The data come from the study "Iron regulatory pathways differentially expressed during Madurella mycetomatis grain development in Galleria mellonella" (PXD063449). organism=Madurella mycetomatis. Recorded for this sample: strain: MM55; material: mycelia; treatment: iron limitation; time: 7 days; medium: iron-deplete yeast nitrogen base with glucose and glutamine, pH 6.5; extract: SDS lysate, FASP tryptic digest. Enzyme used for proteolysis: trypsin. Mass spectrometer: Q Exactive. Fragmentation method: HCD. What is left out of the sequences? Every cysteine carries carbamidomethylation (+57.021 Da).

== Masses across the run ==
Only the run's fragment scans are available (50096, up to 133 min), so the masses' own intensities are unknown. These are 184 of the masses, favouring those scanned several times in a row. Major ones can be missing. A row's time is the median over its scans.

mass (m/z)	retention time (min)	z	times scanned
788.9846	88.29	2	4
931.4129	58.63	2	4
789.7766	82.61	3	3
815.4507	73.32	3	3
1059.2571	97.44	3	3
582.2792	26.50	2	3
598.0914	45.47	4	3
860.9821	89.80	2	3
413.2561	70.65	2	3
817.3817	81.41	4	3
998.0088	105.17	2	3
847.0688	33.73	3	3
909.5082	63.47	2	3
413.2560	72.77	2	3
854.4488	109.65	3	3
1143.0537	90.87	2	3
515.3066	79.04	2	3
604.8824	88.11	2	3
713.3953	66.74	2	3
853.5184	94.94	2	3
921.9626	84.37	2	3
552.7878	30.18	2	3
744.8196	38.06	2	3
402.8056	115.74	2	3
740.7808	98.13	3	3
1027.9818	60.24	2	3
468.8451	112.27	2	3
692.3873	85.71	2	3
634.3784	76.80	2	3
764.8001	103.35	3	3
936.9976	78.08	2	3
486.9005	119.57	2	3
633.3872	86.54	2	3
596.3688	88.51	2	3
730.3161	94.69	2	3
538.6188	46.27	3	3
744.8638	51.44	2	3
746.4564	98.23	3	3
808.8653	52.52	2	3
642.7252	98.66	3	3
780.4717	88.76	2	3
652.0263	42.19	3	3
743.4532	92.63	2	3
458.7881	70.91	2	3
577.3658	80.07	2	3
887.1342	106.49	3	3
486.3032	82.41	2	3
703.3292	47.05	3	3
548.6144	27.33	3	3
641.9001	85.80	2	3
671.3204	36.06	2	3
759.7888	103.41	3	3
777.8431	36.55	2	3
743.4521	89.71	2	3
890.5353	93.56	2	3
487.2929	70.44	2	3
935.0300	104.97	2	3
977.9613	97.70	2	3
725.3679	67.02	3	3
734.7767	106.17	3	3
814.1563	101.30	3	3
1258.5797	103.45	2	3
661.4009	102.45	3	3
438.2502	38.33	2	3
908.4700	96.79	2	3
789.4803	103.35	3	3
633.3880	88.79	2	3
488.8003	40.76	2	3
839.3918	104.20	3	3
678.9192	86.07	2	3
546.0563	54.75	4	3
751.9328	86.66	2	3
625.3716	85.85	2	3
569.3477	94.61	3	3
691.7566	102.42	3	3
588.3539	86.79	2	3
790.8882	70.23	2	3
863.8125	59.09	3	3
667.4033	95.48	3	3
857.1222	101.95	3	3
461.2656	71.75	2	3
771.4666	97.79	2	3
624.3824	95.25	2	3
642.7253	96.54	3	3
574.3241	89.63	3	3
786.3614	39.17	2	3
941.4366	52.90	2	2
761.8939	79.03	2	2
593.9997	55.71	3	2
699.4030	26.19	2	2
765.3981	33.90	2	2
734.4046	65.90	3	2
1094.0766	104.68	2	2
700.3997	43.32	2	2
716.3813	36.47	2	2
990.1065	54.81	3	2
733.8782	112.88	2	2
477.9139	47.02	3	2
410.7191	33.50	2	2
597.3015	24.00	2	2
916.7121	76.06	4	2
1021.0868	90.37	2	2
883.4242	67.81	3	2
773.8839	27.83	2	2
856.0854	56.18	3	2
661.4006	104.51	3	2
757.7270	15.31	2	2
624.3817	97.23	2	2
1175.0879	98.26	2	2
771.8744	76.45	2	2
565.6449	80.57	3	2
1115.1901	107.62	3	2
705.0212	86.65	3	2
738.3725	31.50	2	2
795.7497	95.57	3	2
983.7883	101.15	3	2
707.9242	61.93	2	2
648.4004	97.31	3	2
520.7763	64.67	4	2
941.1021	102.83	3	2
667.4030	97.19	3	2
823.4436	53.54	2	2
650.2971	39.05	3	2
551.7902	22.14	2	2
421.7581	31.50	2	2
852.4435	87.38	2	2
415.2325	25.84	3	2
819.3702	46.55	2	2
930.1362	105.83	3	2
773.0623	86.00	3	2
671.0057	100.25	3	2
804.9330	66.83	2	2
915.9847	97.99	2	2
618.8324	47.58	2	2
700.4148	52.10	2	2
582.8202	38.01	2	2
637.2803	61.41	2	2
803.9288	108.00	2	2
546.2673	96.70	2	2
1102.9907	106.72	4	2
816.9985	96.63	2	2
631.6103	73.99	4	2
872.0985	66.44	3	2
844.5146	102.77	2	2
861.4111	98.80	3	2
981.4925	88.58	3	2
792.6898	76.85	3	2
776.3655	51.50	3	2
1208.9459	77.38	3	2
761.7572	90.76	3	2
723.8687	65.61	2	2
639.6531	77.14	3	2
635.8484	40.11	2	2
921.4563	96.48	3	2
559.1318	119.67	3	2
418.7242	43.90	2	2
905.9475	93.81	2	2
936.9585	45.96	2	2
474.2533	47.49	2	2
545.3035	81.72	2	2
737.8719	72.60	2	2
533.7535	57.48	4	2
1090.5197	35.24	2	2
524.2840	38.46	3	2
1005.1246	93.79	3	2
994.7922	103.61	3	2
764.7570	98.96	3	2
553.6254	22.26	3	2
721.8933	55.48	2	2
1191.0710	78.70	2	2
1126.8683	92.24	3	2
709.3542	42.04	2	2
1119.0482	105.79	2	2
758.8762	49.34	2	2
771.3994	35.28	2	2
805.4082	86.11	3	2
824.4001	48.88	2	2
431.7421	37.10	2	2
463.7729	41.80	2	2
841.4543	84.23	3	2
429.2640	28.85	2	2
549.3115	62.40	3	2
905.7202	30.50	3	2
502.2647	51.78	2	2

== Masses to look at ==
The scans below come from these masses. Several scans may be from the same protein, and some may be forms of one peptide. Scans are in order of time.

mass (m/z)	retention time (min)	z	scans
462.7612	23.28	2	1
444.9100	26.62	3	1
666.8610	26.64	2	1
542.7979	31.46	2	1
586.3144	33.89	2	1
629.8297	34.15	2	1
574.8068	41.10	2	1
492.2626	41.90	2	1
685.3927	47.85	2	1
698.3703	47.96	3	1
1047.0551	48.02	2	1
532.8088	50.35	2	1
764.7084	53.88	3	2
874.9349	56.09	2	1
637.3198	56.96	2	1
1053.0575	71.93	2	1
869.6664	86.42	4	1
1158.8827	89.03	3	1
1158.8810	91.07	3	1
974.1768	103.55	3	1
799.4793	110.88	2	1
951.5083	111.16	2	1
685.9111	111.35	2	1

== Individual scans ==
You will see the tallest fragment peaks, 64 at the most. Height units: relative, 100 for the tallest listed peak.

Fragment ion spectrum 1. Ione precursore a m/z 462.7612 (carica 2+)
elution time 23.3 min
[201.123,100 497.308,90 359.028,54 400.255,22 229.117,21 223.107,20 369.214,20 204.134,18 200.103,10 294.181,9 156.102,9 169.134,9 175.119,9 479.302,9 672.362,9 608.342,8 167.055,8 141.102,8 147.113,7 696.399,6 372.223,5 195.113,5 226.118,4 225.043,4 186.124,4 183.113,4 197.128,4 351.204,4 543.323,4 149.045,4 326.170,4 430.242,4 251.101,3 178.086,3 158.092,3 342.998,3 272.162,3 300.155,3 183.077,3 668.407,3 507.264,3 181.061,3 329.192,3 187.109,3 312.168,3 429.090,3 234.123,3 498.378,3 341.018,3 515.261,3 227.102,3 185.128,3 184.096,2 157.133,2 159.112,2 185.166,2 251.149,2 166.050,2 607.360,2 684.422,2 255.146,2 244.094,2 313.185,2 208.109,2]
Assignment: DIAQPPVGK - 99%
Assigned peaks: 147.113 is y1 | 157.133 is internal-IA-CO | 169.134 is internal-PV-CO | 185.128 is internal-IA | 186.124 is y2-H2O | 187.109 is y2-NH3 | 195.113 is internal-PP | 197.128 is internal-PV | 200.103 is internal-AQ | 201.123 is a2 | 204.134 is y2 | 226.118 is internal-QP | 229.117 is b2 | 272.162 is a3 | 294.181 is internal-PPV | 300.155 is b3 | 313.185 is y6^2 | 351.204 is internal-PPVG | 400.255 is y4 | 497.308 is y5 | 608.342 is y6-NH3 | 696.399 is y7

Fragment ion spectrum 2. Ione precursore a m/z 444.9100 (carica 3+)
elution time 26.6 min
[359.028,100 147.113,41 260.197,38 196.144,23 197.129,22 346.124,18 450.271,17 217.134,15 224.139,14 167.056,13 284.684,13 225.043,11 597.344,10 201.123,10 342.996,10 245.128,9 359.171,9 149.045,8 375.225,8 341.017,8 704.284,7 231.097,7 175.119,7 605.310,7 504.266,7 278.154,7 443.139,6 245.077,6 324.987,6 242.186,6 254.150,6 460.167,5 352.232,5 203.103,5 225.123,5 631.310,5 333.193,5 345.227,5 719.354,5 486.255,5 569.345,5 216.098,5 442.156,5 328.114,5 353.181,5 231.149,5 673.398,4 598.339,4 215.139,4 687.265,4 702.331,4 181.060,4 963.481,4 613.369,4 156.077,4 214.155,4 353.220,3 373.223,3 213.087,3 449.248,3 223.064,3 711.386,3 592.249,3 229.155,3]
Assignment: QLKPFNTEDIK - 99%
Assigned peaks: 147.113 is y1 | 214.155 is a2 | 224.139 is b2-H2O | 225.123 is b2-NH3 | 242.186 is y2-H2O | 260.197 is y2 | 328.114 is internal-TED-H2O | 346.124 is internal-TED | 352.232 is b3-H2O | 353.220 is b3-NH3 | 359.171 is internal-PFN | 373.223 is internal-KPF | 375.225 is y3 | 450.271 is b4-NH3 | 460.167 is internal-NTED | 486.255 is y4-H2O | 504.266 is y4 | 597.344 is b5-NH3 | 605.310 is y5 | 702.331 is y6-NH3 | 704.284 is internal-PFNTED | 711.386 is b6-NH3 | 719.354 is y6 | 963.481 is y8

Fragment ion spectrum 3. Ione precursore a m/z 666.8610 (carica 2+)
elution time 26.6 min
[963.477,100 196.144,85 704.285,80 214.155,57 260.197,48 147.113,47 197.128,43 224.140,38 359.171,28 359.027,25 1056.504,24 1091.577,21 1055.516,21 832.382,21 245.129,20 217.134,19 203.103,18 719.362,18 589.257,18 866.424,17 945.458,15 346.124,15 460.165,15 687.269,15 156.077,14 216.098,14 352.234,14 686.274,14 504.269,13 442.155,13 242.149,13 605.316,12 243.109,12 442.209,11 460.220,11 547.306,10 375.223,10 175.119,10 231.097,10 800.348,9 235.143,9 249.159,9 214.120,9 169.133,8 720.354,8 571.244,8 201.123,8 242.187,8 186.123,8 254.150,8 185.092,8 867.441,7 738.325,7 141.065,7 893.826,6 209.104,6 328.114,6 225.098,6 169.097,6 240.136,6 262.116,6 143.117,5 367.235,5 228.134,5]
Same neutral mass as scan 2, in a different charge state and at about the same time. Recurring here: scan 2's y1, y2, y3, y4, y5, y6 and y8.
Assignment: QLKPFNTEDIK - 99%
Assigned peaks: 147.113 is y1 | 203.103 is internal-TE-CO | 214.155 is a2 | 216.098 is internal-NT | 217.134 is internal-PF-CO | 224.140 is b2-H2O | 231.097 is internal-TE | 242.149 is b2 | 242.187 is y2-H2O | 245.129 is internal-PF | 260.197 is y2 | 262.116 is internal-FN | 328.114 is internal-TED-H2O | 346.124 is internal-TED | 352.234 is b3-H2O | 359.171 is internal-PFN | 375.223 is y3 | 460.165 is internal-NTED | 460.220 is internal-PFNT | 504.269 is y4 | 589.257 is internal-PFNTE | 605.316 is y5 | 704.285 is internal-PFNTED | 719.362 is y6 | 866.424 is y7 | 945.458 is y8-H2O | 963.477 is y8 | 1055.516 is b9-H2O | 1056.504 is b9-NH3 | 1091.577 is y9

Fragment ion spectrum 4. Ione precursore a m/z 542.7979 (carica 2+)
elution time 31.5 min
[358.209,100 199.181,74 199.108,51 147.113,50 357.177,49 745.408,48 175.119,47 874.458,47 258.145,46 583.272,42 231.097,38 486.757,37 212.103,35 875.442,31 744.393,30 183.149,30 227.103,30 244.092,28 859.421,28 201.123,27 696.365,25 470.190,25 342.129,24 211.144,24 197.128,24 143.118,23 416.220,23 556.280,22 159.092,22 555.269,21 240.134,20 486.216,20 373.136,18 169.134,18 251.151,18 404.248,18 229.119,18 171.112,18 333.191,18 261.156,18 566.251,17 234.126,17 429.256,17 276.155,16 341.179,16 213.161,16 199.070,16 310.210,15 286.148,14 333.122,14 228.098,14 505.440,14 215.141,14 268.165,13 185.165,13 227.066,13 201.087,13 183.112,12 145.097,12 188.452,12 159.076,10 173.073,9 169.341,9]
Assignment: LPEDQLIEK - 99%
Assigned peaks: 147.113 is y1 | 183.149 is a2 | 211.144 is b2 | 258.145 is y2-H2O | 276.155 is y2 | 342.129 is internal-PED | 357.177 is internal-DQL | 373.136 is internal-EDQ | 470.190 is internal-PEDQ | 566.251 is b5-NH3 | 583.272 is b5 | 745.408 is y6 | 874.458 is y7

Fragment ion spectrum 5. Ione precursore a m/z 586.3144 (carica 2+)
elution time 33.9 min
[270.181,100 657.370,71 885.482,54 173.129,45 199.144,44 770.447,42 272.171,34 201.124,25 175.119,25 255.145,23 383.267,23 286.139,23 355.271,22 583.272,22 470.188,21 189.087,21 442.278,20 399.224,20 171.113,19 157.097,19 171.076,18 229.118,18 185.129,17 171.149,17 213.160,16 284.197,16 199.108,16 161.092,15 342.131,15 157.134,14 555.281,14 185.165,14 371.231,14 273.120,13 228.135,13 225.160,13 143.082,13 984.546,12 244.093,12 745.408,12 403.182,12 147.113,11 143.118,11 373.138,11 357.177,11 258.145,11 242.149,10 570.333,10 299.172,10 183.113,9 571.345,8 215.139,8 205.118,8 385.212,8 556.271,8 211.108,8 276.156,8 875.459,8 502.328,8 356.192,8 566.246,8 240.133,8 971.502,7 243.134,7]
Against scan 4, the neutral mass is about 87.03 Da heavier. The peaks in common include that scan's y1, y2 and y6.
Assignment: SLPEDQLIEK - 75%
Assigned peaks: 147.113 is y1 | 173.129 is a2 | 183.113 is b2-H2O | 201.124 is b2 | 258.145 is y2-H2O | 270.181 is a3 | 276.156 is y2 | 342.131 is internal-PED | 357.177 is internal-DQL | 371.231 is y3-H2O | 373.138 is internal-EDQ | 470.188 is internal-PEDQ | 502.328 is y4 | 583.272 is internal-PEDQL | 745.408 is y6 | 971.502 is y8

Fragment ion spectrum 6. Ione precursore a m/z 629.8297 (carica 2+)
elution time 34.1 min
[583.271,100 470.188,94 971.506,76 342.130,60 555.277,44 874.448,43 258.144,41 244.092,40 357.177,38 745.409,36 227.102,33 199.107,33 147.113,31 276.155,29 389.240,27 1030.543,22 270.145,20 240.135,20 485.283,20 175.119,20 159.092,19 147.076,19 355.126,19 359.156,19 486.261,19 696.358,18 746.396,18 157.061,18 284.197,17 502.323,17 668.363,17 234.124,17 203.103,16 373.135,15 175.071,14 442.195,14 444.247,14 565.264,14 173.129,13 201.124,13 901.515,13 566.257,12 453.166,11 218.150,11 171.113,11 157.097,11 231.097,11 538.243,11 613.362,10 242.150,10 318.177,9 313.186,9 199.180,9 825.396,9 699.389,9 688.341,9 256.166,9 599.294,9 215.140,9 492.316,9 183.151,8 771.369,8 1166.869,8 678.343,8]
Relative to scan 4, the neutral mass is about 174.06 Da heavier. The peaks in common include scan 4's y1, y2, y6 and y7.
Assignment: SSLPEDQLIEK - 99%
Assigned peaks: 147.076 is a2 | 147.113 is y1 | 157.061 is b2-H2O | 175.071 is b2 | 258.144 is y2-H2O | 270.145 is b3-H2O | 276.155 is y2 | 342.130 is internal-PED | 355.126 is internal-EDQ-H2O | 357.177 is internal-DQL | 373.135 is internal-EDQ | 389.240 is y3 | 470.188 is internal-PEDQ | 486.261 is y8^2 | 502.323 is y4 | 583.271 is internal-PEDQL | 696.358 is internal-PEDQLI | 745.409 is y6 | 874.448 is y7 | 971.506 is y8

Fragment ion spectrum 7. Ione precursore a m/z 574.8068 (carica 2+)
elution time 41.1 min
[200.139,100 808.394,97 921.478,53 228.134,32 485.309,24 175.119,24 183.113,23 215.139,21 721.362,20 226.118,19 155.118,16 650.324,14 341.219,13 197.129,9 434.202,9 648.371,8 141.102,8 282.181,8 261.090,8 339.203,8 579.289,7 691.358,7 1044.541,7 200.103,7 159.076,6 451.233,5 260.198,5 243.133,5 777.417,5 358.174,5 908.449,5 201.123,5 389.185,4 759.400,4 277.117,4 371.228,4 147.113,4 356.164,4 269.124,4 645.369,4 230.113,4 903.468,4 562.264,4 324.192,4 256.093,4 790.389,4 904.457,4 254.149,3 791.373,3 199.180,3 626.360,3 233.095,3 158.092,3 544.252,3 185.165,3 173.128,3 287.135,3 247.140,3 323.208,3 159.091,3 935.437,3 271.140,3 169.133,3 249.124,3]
Assignment: NLISAAQFER - 99%
Assigned peaks: 158.092 is y1-NH3 | 159.076 is internal-SA | 173.128 is internal-IS-CO | 175.119 is y1 | 183.113 is internal-IS-H2O | 200.103 is internal-AQ | 200.139 is a2 | 201.123 is internal-IS | 228.134 is b2 | 230.113 is internal-SAA | 249.124 is internal-FE-CO | 271.140 is internal-AAQ | 277.117 is internal-FE | 287.135 is y2-NH3 | 323.208 is b3-H2O | 324.192 is b3-NH3 | 341.219 is b3 | 358.174 is internal-SAAQ | 434.202 is y3-NH3 | 451.233 is y3 | 562.264 is y4-NH3 | 579.289 is y4 | 650.324 is y5 | 721.362 is y6 | 790.389 is y7-H2O | 791.373 is y7-NH3 | 808.394 is y7 | 903.468 is y8-H2O | 904.457 is y8-NH3 | 921.478 is y8

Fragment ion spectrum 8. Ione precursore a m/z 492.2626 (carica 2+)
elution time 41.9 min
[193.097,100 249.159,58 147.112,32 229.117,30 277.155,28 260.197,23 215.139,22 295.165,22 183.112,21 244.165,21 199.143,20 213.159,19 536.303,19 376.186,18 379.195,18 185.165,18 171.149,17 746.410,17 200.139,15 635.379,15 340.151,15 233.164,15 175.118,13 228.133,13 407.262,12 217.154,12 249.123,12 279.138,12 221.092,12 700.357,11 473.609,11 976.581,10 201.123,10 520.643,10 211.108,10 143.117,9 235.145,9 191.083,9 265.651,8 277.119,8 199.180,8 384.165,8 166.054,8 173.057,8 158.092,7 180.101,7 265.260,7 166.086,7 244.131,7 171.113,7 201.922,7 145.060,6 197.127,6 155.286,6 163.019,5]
Assignment: GYQVEFLK - 99%
Assigned peaks: 147.112 is y1 | 193.097 is a2 | 221.092 is b2 | 260.197 is y2 | 376.186 is internal-VEF | 407.262 is y3 | 536.303 is y4 | 635.379 is y5 | 746.410 is y6-NH3

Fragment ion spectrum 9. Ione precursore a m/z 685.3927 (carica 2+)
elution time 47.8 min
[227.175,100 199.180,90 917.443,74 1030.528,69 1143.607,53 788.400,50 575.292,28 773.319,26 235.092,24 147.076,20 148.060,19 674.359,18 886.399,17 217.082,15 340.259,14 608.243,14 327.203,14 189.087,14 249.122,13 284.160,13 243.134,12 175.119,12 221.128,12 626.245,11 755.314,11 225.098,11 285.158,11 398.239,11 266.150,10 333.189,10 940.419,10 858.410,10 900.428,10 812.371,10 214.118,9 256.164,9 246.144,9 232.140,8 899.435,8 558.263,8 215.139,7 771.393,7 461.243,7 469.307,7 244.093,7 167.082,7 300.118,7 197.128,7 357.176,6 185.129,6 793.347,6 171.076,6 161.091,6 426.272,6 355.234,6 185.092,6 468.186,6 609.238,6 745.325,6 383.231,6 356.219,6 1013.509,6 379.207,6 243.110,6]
Assignment: ILLLENVNQTGR - 99%
Assigned peaks: 175.119 is y1 | 199.180 is a2 | 214.118 is internal-NV | 215.139 is internal-LE-CO | 227.175 is b2 | 232.140 is y2 | 243.110 is internal-NQ | 243.134 is internal-LE | 244.093 is internal-EN | 333.189 is y3 | 340.259 is b3 | 356.219 is internal-LLE | 357.176 is internal-LEN | 461.243 is y4 | 558.263 is y5-NH3 | 575.292 is y5 | 674.359 is y6 | 788.400 is y7 | 899.435 is y8-H2O | 917.443 is y8 | 1013.509 is y9-NH3 | 1030.528 is y9 | 1143.607 is y10

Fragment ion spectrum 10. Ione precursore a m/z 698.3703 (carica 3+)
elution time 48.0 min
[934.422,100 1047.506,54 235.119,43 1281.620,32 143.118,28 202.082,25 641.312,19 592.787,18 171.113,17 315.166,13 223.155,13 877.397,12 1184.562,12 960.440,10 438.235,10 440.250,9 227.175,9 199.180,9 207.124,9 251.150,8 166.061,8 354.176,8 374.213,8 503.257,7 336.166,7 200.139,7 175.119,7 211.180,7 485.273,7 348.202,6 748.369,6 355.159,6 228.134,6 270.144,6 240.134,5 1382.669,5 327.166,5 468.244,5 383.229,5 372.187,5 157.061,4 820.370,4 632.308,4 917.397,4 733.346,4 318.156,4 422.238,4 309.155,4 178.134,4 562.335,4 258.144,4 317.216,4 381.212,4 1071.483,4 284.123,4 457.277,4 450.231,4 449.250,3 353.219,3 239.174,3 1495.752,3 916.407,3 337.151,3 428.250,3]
Assignment: GLSNIILTPHIGGSTEEAQR - 99%
Assigned peaks: 143.118 is a2 | 171.113 is b2 | 175.119 is y1 | 199.180 is internal-II-CO | 200.139 is internal-NI-CO | 202.082 is internal-SN | 207.124 is internal-PH-CO | 223.155 is internal-HI-CO | 227.175 is internal-II | 228.134 is internal-NI | 235.119 is internal-PH | 240.134 is b3-H2O | 251.150 is internal-HI | 258.144 is b3 | 315.166 is internal-LSN | 318.156 is internal-TPH-H2O | 336.166 is internal-TPH | 348.202 is internal-PHI | 354.176 is b4-H2O | 355.159 is b4-NH3 | 372.187 is b4 | 374.213 is y3 | 428.250 is internal-LSNI | 449.250 is internal-LTPH | 457.277 is a5 | 468.244 is b5-NH3 | 485.273 is b5 | 503.257 is y4 | 592.787 is y11^2 | 641.312 is y12^2 | 733.346 is y6 | 820.370 is y7 | 877.397 is y8 | 916.407 is y9-H2O | 917.397 is y9-NH3 | 934.422 is y9 | 1047.506 is y10 | 1184.562 is y11 | 1281.620 is y12 | 1382.669 is y13 | 1495.752 is y14

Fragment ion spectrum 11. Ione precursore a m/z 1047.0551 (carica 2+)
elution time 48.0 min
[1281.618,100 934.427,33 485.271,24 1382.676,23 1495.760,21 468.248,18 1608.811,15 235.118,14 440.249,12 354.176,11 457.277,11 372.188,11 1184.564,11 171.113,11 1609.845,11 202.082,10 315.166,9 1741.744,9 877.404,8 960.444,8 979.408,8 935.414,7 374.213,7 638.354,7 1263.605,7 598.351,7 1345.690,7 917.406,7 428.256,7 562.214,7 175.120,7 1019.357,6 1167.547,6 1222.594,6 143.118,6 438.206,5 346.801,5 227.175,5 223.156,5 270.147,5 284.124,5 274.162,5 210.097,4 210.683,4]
The same neutral mass as scan 10, in a different charge state and at about the same time. Recurring here: scan 10's y1, y3, y8, y9, y11, y12, y13 and y14.
Assignment: GLSNIILTPHIGGSTEEAQR - 99%
Assigned peaks: 143.118 is a2 | 171.113 is b2 | 175.120 is y1 | 202.082 is internal-SN | 227.175 is internal-II | 235.118 is internal-PH | 315.166 is internal-LSN | 354.176 is b4-H2O | 372.188 is b4 | 374.213 is y3 | 457.277 is a5 | 468.248 is b5-NH3 | 485.271 is b5 | 598.351 is b6 | 877.404 is y8 | 917.406 is y9-NH3 | 934.427 is y9 | 1167.547 is y11-NH3 | 1184.564 is y11 | 1263.605 is y12-H2O | 1281.618 is y12 | 1382.676 is y13 | 1495.760 is y14 | 1608.811 is y15

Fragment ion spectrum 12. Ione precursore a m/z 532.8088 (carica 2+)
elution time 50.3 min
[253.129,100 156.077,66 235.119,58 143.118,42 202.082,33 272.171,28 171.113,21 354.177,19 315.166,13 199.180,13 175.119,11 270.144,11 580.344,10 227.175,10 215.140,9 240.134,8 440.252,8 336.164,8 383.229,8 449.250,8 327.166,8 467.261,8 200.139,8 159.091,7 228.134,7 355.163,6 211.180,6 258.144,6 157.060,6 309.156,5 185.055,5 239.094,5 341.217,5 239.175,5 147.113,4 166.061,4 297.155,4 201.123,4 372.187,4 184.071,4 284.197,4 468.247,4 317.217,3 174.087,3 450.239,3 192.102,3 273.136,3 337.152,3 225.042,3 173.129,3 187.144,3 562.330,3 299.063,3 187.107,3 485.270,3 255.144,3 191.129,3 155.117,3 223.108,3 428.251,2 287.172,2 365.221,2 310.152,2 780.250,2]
Compared with scan 10, the neutral mass is about 1028.49 Da lighter. The peaks in common include that scan's b2, b3, b4 and b5. Moved by the same mass: that scan's y11 to 156.077 (y1 here), y12 to 253.129 (y2 here), y13 to 354.177 (y3 here), y14 to 467.261 (y4 here).
Assignment: GLSNIILTPH - 99%
Assigned peaks: 143.118 is a2 | 156.077 is y1 | 171.113 is b2 | 173.129 is internal-LS-CO | 174.087 is internal-SN-CO | 184.071 is internal-SN-H2O | 187.144 is internal-LT-CO | 199.180 is internal-II-CO | 200.139 is internal-NI-CO | 201.123 is internal-LS | 202.082 is internal-SN | 215.140 is internal-LT | 227.175 is internal-II | 228.134 is internal-NI | 235.119 is y2-H2O | 240.134 is b3-H2O | 253.129 is y2 | 258.144 is b3 | 297.155 is internal-LSN-H2O | 315.166 is internal-LSN | 336.164 is y3-H2O | 341.217 is internal-NII | 354.177 is y3 | 355.163 is b4-NH3 | 372.187 is b4 | 428.251 is internal-LSNI | 449.250 is y4-H2O | 467.261 is y4 | 468.247 is b5-NH3 | 485.270 is b5 | 562.330 is y5-H2O | 580.344 is y5

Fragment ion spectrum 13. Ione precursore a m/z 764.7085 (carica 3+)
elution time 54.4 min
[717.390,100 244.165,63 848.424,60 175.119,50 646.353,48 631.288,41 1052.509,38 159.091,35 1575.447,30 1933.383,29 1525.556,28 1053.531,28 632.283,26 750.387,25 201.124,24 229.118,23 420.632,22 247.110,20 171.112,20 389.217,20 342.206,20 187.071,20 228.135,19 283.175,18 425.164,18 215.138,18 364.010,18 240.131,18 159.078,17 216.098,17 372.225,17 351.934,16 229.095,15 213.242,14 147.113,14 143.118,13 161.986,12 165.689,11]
Assignment: SATFHSPPLSQSGFMAGSLVDR - 90%
Assigned peaks: 159.078 is b2 | 175.119 is y1 | 216.098 is internal-AGS | 389.217 is y3 | 631.288 is b6 | 646.353 is y6 | 717.390 is y7 | 848.424 is y8 | 1052.509 is y10

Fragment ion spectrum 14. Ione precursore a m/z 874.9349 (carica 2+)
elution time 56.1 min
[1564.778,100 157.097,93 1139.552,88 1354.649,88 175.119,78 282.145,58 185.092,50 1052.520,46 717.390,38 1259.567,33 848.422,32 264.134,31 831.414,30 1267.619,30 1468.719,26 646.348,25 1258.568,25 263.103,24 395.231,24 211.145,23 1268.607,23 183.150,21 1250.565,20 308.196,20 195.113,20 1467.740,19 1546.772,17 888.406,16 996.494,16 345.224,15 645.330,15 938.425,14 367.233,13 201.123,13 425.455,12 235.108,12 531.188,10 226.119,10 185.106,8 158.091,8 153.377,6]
Compared with scan 13, the neutral mass is about 543.25 Da lighter. The peaks in common include scan 13's y1, y6, y7, y8 and y10.
Assignment: SPPLSQSGFMAGSLVDR - 99%
Assigned peaks: 157.097 is a2 | 158.091 is y1-NH3 | 175.119 is y1 | 183.150 is internal-PL-CO | 185.092 is b2 | 195.113 is internal-PP | 201.123 is internal-LS | 211.145 is internal-PL | 264.134 is b3-H2O | 282.145 is b3 | 308.196 is internal-PPL | 367.233 is a4 | 395.231 is b4 | 646.348 is y6 | 717.390 is y7 | 831.414 is y16^2 | 848.422 is y8 | 1052.520 is y10 | 1139.552 is y11 | 1250.565 is y12-NH3 | 1267.619 is y12 | 1354.649 is y13 | 1467.740 is y14 | 1546.772 is y15-H2O | 1564.778 is y15

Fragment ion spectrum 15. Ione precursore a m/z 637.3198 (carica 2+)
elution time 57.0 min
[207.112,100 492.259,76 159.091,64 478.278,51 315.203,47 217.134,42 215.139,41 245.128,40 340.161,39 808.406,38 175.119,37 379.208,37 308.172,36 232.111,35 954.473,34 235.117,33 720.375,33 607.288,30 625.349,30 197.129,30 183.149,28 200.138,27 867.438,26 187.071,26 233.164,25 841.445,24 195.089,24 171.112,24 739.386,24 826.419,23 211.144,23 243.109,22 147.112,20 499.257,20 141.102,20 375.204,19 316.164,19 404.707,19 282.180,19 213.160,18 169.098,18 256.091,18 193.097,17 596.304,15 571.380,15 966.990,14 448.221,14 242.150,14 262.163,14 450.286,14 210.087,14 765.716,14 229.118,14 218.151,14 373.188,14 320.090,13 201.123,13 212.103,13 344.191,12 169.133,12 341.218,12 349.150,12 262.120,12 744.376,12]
Assignment: HGIAVFNSPFAN - 99%
Assigned peaks: 187.071 is y2-NH3 | 195.089 is b2 | 308.172 is b3 | 379.208 is b4 | 404.707 is b8-H2O^2 | 448.221 is y4 | 478.278 is b5 | 625.349 is b6 | 739.386 is b7 | 808.406 is b8-H2O | 826.419 is b8

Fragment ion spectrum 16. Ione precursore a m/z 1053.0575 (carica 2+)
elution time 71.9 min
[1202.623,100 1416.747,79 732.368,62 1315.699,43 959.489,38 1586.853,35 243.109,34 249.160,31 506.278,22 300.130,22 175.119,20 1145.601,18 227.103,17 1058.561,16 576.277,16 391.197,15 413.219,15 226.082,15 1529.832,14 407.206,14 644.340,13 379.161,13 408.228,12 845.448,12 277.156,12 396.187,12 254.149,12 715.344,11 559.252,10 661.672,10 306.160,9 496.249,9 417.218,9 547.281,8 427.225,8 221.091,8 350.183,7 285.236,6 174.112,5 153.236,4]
Assignment: YINQGITLGSVNLPEVTMR - 99%
Assigned peaks: 175.119 is y1 | 227.103 is internal-PE | 243.109 is internal-NQ | 249.160 is a2 | 277.156 is b2 | 300.130 is internal-NQG | 306.160 is y2 | 391.197 is b3 | 407.206 is y3 | 506.278 is y4 | 559.252 is b5-NH3 | 576.277 is b5 | 715.344 is y6-NH3 | 732.368 is y6 | 845.448 is y7 | 959.489 is y8 | 1058.561 is y9 | 1145.601 is y10 | 1202.623 is y11 | 1315.699 is y12 | 1416.747 is y13 | 1529.832 is y14 | 1586.853 is y15

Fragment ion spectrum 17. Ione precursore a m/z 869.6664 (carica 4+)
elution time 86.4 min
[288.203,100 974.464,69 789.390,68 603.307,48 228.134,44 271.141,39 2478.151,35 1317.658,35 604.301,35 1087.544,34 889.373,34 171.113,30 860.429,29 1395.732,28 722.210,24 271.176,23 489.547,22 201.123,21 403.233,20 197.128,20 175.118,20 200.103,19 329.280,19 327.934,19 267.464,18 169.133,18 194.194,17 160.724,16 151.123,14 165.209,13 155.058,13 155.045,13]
Assignment: VAGAALDVYPHEPAANGDYFVNDLNAWAEDLR with an M+2 precursor - 85%; or VAGAALDVYPHEPAAN(+0.98)GDYFVNDLNAWAEDLR with an M+1 precursor - 5%
Assigned peaks for the first candidate: 171.113 is b2 | 175.118 is y1 | 200.103 is internal-AGA | 228.134 is b3 | 271.141 is internal-AGAA | 271.176 is y2-NH3 | 288.203 is y2 | 403.233 is y3 | 603.307 is y5 | 789.390 is y6 | 860.429 is y7 | 974.464 is y8 | 1087.544 is y9

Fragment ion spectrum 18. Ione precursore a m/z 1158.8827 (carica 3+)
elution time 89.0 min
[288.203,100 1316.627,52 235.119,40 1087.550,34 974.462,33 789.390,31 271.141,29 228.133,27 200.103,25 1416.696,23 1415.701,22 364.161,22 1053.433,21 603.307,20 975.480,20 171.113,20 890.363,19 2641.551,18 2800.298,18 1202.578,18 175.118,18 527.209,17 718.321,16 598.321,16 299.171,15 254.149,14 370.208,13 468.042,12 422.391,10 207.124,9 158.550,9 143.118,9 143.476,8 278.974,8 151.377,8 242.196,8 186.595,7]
Assignment: VAGAALDVYPHEPAAN(+0.98)GDYFVNDLNAWAEDLR - 50%; or VAGAALDVYPHEPAANGDYFVNDLNAWAEDLR with an M+1 precursor - 40%
Assigned peaks for the first candidate: 143.118 is a2 | 171.113 is b2 | 175.118 is y1 | 200.103 is internal-AGA | 207.124 is internal-PH-CO | 228.133 is b3 | 235.119 is internal-PH | 271.141 is internal-AGAA | 288.203 is y2 | 299.171 is b4 | 364.161 is internal-PHE | 370.208 is b5 | 527.209 is internal-PAAN(+0.98)GD | 598.321 is b7 | 603.307 is y5 | 789.390 is y6 | 974.462 is y8 | 1087.550 is y9 | 1202.578 is y10 | 1316.627 is y11 | 1415.701 is y12 | 1416.696 is y12 iso1

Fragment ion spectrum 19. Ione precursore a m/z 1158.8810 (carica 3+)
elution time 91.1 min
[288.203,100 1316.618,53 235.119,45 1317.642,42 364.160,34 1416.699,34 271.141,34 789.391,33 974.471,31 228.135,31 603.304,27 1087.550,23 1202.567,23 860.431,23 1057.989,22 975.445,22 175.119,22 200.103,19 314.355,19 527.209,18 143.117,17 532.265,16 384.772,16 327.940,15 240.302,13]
Assignment: VAGAALDVYPHEPAAN(+0.98)GDYFVNDLNAWAEDLR - 80%; or VAGAALDVYPHEPAANGDYFVNDLNAWAEDLR with an M+1 precursor - 5%
Assigned peaks for the first candidate: 143.117 is a2 | 175.119 is y1 | 200.103 is internal-AGA | 228.135 is b3 | 235.119 is internal-PH | 271.141 is internal-AGAA | 288.203 is y2 | 364.160 is internal-PHE | 527.209 is internal-PAAN(+0.98)GD | 532.265 is y4 | 603.304 is y5 | 789.391 is y6 | 860.431 is y7 | 974.471 is y8 | 1087.550 is y9 | 1202.567 is y10 | 1316.618 is y11

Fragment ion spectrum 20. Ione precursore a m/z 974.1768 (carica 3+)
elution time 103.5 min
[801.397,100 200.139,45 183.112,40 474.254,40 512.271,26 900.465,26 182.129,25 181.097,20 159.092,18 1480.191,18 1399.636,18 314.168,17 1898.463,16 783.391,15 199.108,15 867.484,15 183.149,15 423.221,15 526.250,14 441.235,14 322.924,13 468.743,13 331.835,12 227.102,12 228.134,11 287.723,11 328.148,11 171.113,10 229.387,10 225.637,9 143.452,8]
Assignment: QVPTLEALLEEADFITLHVPETPETK - 60%
Assigned peaks: 200.139 is a2 | 228.134 is b2 | 328.148 is internal-PET | 441.235 is internal-PTLE | 474.254 is y4 | 512.271 is internal-PTLEA | 783.391 is y7-H2O | 801.397 is y7 | 900.465 is y8

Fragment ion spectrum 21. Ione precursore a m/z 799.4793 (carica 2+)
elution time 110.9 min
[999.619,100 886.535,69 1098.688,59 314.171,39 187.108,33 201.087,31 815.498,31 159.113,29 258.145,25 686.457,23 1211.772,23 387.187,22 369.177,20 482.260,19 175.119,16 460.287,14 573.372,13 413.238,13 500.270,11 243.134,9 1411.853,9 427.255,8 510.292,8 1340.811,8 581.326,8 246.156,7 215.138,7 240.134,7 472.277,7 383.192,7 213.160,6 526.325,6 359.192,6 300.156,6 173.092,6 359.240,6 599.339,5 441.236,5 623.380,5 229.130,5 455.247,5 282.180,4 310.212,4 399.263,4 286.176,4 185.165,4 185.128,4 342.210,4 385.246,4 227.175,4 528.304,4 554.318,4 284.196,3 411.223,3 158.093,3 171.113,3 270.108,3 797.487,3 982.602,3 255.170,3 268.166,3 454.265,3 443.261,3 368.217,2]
Assignment: SVAELVIAEIITLAR - 99%
Assigned peaks: 158.093 is y1-NH3 | 159.113 is a2 | 171.113 is internal-VA | 173.092 is internal-AE-CO | 175.119 is y1 | 185.128 is internal-IA | 185.165 is internal-LV-CO | 187.108 is b2 | 201.087 is internal-AE | 213.160 is internal-LV | 215.138 is internal-IT | 227.175 is internal-II | 229.130 is y2-NH3 | 240.134 is b3-H2O | 243.134 is internal-EL | 246.156 is y2 | 258.145 is b3 | 268.166 is internal-TLA-H2O | 284.196 is internal-VIA | 286.176 is internal-TLA | 300.156 is internal-VAE | 314.171 is internal-AEL | 342.210 is y3-NH3 | 359.192 is a4 | 359.240 is y3 | 369.177 is b4-H2O | 387.187 is b4 | 399.263 is internal-ITLA | 413.238 is internal-VAEL | 427.255 is internal-IAEI | 443.261 is y4-NH3 | 460.287 is y4 | 472.277 is a5 | 482.260 is b5-H2O | 500.270 is b5 | 573.372 is y5 | 581.326 is b6-H2O | 599.339 is b6 | 686.457 is y6 | 797.487 is y7-H2O | 815.498 is y7 | 886.535 is y8 | 982.602 is y9-NH3 | 999.619 is y9 | 1098.688 is y10 | 1211.772 is y11 | 1340.811 is y12 | 1411.853 is y13

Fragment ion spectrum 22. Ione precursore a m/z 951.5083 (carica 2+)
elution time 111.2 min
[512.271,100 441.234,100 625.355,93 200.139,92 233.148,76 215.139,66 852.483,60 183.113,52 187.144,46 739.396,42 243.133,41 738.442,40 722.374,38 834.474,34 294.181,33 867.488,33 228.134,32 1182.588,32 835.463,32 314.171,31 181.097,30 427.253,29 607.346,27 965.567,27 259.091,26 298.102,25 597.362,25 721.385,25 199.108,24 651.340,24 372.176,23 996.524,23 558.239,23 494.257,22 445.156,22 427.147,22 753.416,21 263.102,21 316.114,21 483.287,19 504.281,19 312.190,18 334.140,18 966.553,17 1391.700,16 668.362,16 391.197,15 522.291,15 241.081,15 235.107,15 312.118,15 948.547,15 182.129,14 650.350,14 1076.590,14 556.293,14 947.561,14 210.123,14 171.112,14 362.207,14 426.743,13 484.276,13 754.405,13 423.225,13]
Assignment: QVPTLEALLEEADFITL - 90%
Assigned peaks: 200.139 is a2 | 210.123 is b2-H2O | 215.139 is y2-H2O | 228.134 is b2 | 233.148 is y2 | 294.181 is internal-PTL-H2O | 298.102 is internal-EAD-H2O | 312.190 is internal-PTL | 314.171 is internal-LEA | 316.114 is internal-EAD | 334.140 is internal-ADF | 362.207 is internal-FIT | 372.176 is internal-LEE | 427.253 is internal-LEAL | 441.234 is internal-PTLE | 445.156 is internal-EEAD | 512.271 is internal-PTLEA | 522.291 is b5-NH3 | 625.355 is internal-PTLEAL | 650.350 is b6-H2O | 651.340 is b6-NH3 | 668.362 is b6 | 721.385 is b7-H2O | 722.374 is b7-NH3 | 739.396 is b7 | 834.474 is b8-H2O | 835.463 is b8-NH3 | 852.483 is b8 | 947.561 is b9-H2O | 948.547 is b9-NH3 | 965.567 is b9 | 1076.590 is b10-H2O | 1391.700 is b13-H2O

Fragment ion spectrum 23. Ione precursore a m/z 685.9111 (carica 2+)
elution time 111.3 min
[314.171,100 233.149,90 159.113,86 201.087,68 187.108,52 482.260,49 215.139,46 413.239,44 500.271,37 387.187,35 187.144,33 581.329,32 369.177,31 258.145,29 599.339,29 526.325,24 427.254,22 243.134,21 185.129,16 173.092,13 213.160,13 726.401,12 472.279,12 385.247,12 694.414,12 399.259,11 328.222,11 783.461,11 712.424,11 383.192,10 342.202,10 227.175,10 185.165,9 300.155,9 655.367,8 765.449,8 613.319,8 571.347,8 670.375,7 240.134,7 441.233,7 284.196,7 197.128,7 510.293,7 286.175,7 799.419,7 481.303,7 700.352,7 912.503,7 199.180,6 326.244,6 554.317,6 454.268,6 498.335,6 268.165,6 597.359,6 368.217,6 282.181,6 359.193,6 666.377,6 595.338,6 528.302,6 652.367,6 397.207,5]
Against scan 21, this peptide measures about 227.14 Da lighter. Recurring here: that scan's b2, b3, b4, b5 and b6. Shifted by that mass: that scan's y4 to 233.149 (y2 here).
Assignment: SVAELVIAEIITL - 99%
Assigned peaks: 159.113 is a2 | 173.092 is internal-AE-CO | 185.129 is internal-IA | 185.165 is internal-LV-CO | 187.108 is b2 | 199.180 is internal-II-CO | 201.087 is internal-AE | 213.160 is internal-LV | 215.139 is y2-H2O | 227.175 is internal-II | 233.149 is y2 | 240.134 is b3-H2O | 243.134 is internal-EL | 258.145 is b3 | 284.196 is internal-VIA | 300.155 is internal-VAE | 314.171 is internal-AEL | 326.244 is internal-LVI | 328.222 is y3-H2O | 342.202 is internal-ELV | 359.193 is a4 | 369.177 is b4-H2O | 387.187 is b4 | 413.239 is internal-VAEL | 427.254 is internal-IAEI | 472.279 is a5 | 482.260 is b5-H2O | 500.271 is b5 | 571.347 is a6 | 581.329 is b6-H2O | 599.339 is b6 | 694.414 is b7-H2O | 712.424 is b7 | 765.449 is b8-H2O | 783.461 is b8 | 912.503 is b9

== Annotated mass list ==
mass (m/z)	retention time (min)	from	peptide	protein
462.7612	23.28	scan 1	DIAQPPVGK	2-oxoglutarate reductase (A0A175WFT1)
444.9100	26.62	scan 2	QLKPFNTEDIK	2-oxoglutarate reductase (A0A175WFT1)
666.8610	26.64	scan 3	QLKPFNTEDIK	2-oxoglutarate reductase (A0A175WFT1)
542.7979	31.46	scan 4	LPEDQLIEK	2-oxoglutarate reductase (A0A175WFT1)
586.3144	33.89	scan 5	SLPEDQLIEK (uncertain)	2-oxoglutarate reductase (A0A175WFT1), if the peptide is right
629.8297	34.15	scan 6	SSLPEDQLIEK	2-oxoglutarate reductase (A0A175WFT1)
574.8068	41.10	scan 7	NLISAAQFER	2-oxoglutarate reductase (A0A175WFT1)
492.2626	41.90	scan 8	GYQVEFLK	2-oxoglutarate reductase (A0A175WFT1)
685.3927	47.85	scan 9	ILLLENVNQTGR	2-oxoglutarate reductase (A0A175WFT1)
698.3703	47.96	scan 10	GLSNIILTPHIGGSTEEAQR	2-oxoglutarate reductase (A0A175WFT1)
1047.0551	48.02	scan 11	GLSNIILTPHIGGSTEEAQR	2-oxoglutarate reductase (A0A175WFT1)
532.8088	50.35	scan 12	GLSNIILTPH	2-oxoglutarate reductase (A0A175WFT1)
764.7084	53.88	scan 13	SATFHSPPLSQSGFMAGSLVDR	2-oxoglutarate reductase (A0A175WFT1)
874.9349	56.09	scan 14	SPPLSQSGFMAGSLVDR	2-oxoglutarate reductase (A0A175WFT1)
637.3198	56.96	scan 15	HGIAVFNSPFAN	2-oxoglutarate reductase (A0A175WFT1)
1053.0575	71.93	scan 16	YINQGITLGSVNLPEVTMR	2-oxoglutarate reductase (A0A175WFT1)
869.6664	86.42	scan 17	VAGAALDVYPHEPAANGDYFVNDLNAWAEDLR with an M+2 precursor	2-oxoglutarate reductase (A0A175WFT1)
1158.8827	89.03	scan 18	VAGAALDVYPHEPAAN(+0.98)GDYFVNDLNAWAEDLR (uncertain)	2-oxoglutarate reductase (A0A175WFT1)
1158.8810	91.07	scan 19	VAGAALDVYPHEPAAN(+0.98)GDYFVNDLNAWAEDLR (uncertain)	2-oxoglutarate reductase (A0A175WFT1)
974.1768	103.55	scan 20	QVPTLEALLEEADFITLHVPETPETK (uncertain)	2-oxoglutarate reductase (A0A175WFT1), if the peptide is right
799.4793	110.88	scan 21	SVAELVIAEIITLAR	2-oxoglutarate reductase (A0A175WFT1)
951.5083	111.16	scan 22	QVPTLEALLEEADFITL	2-oxoglutarate reductase (A0A175WFT1)
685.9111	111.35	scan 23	SVAELVIAEIITL	2-oxoglutarate reductase (A0A175WFT1)

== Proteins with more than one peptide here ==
- Scans 1, 2, 3, 4, 6, 7, 8, 9, 10, 11, 12, 13, 14, 15, 16, 17, 18, 19, 21, 22 and 23: 17 peptides of 2-oxoglutarate reductase (MMYC01_200719, A0A175WFT1). These scans cover residues 6-14, 25-46, 52-74, 81-99, 146-157, 160-174, 242-258, 268-277, 307-358 and 371-389 of its 472 residues. Scans 5 and 20 may belong here too.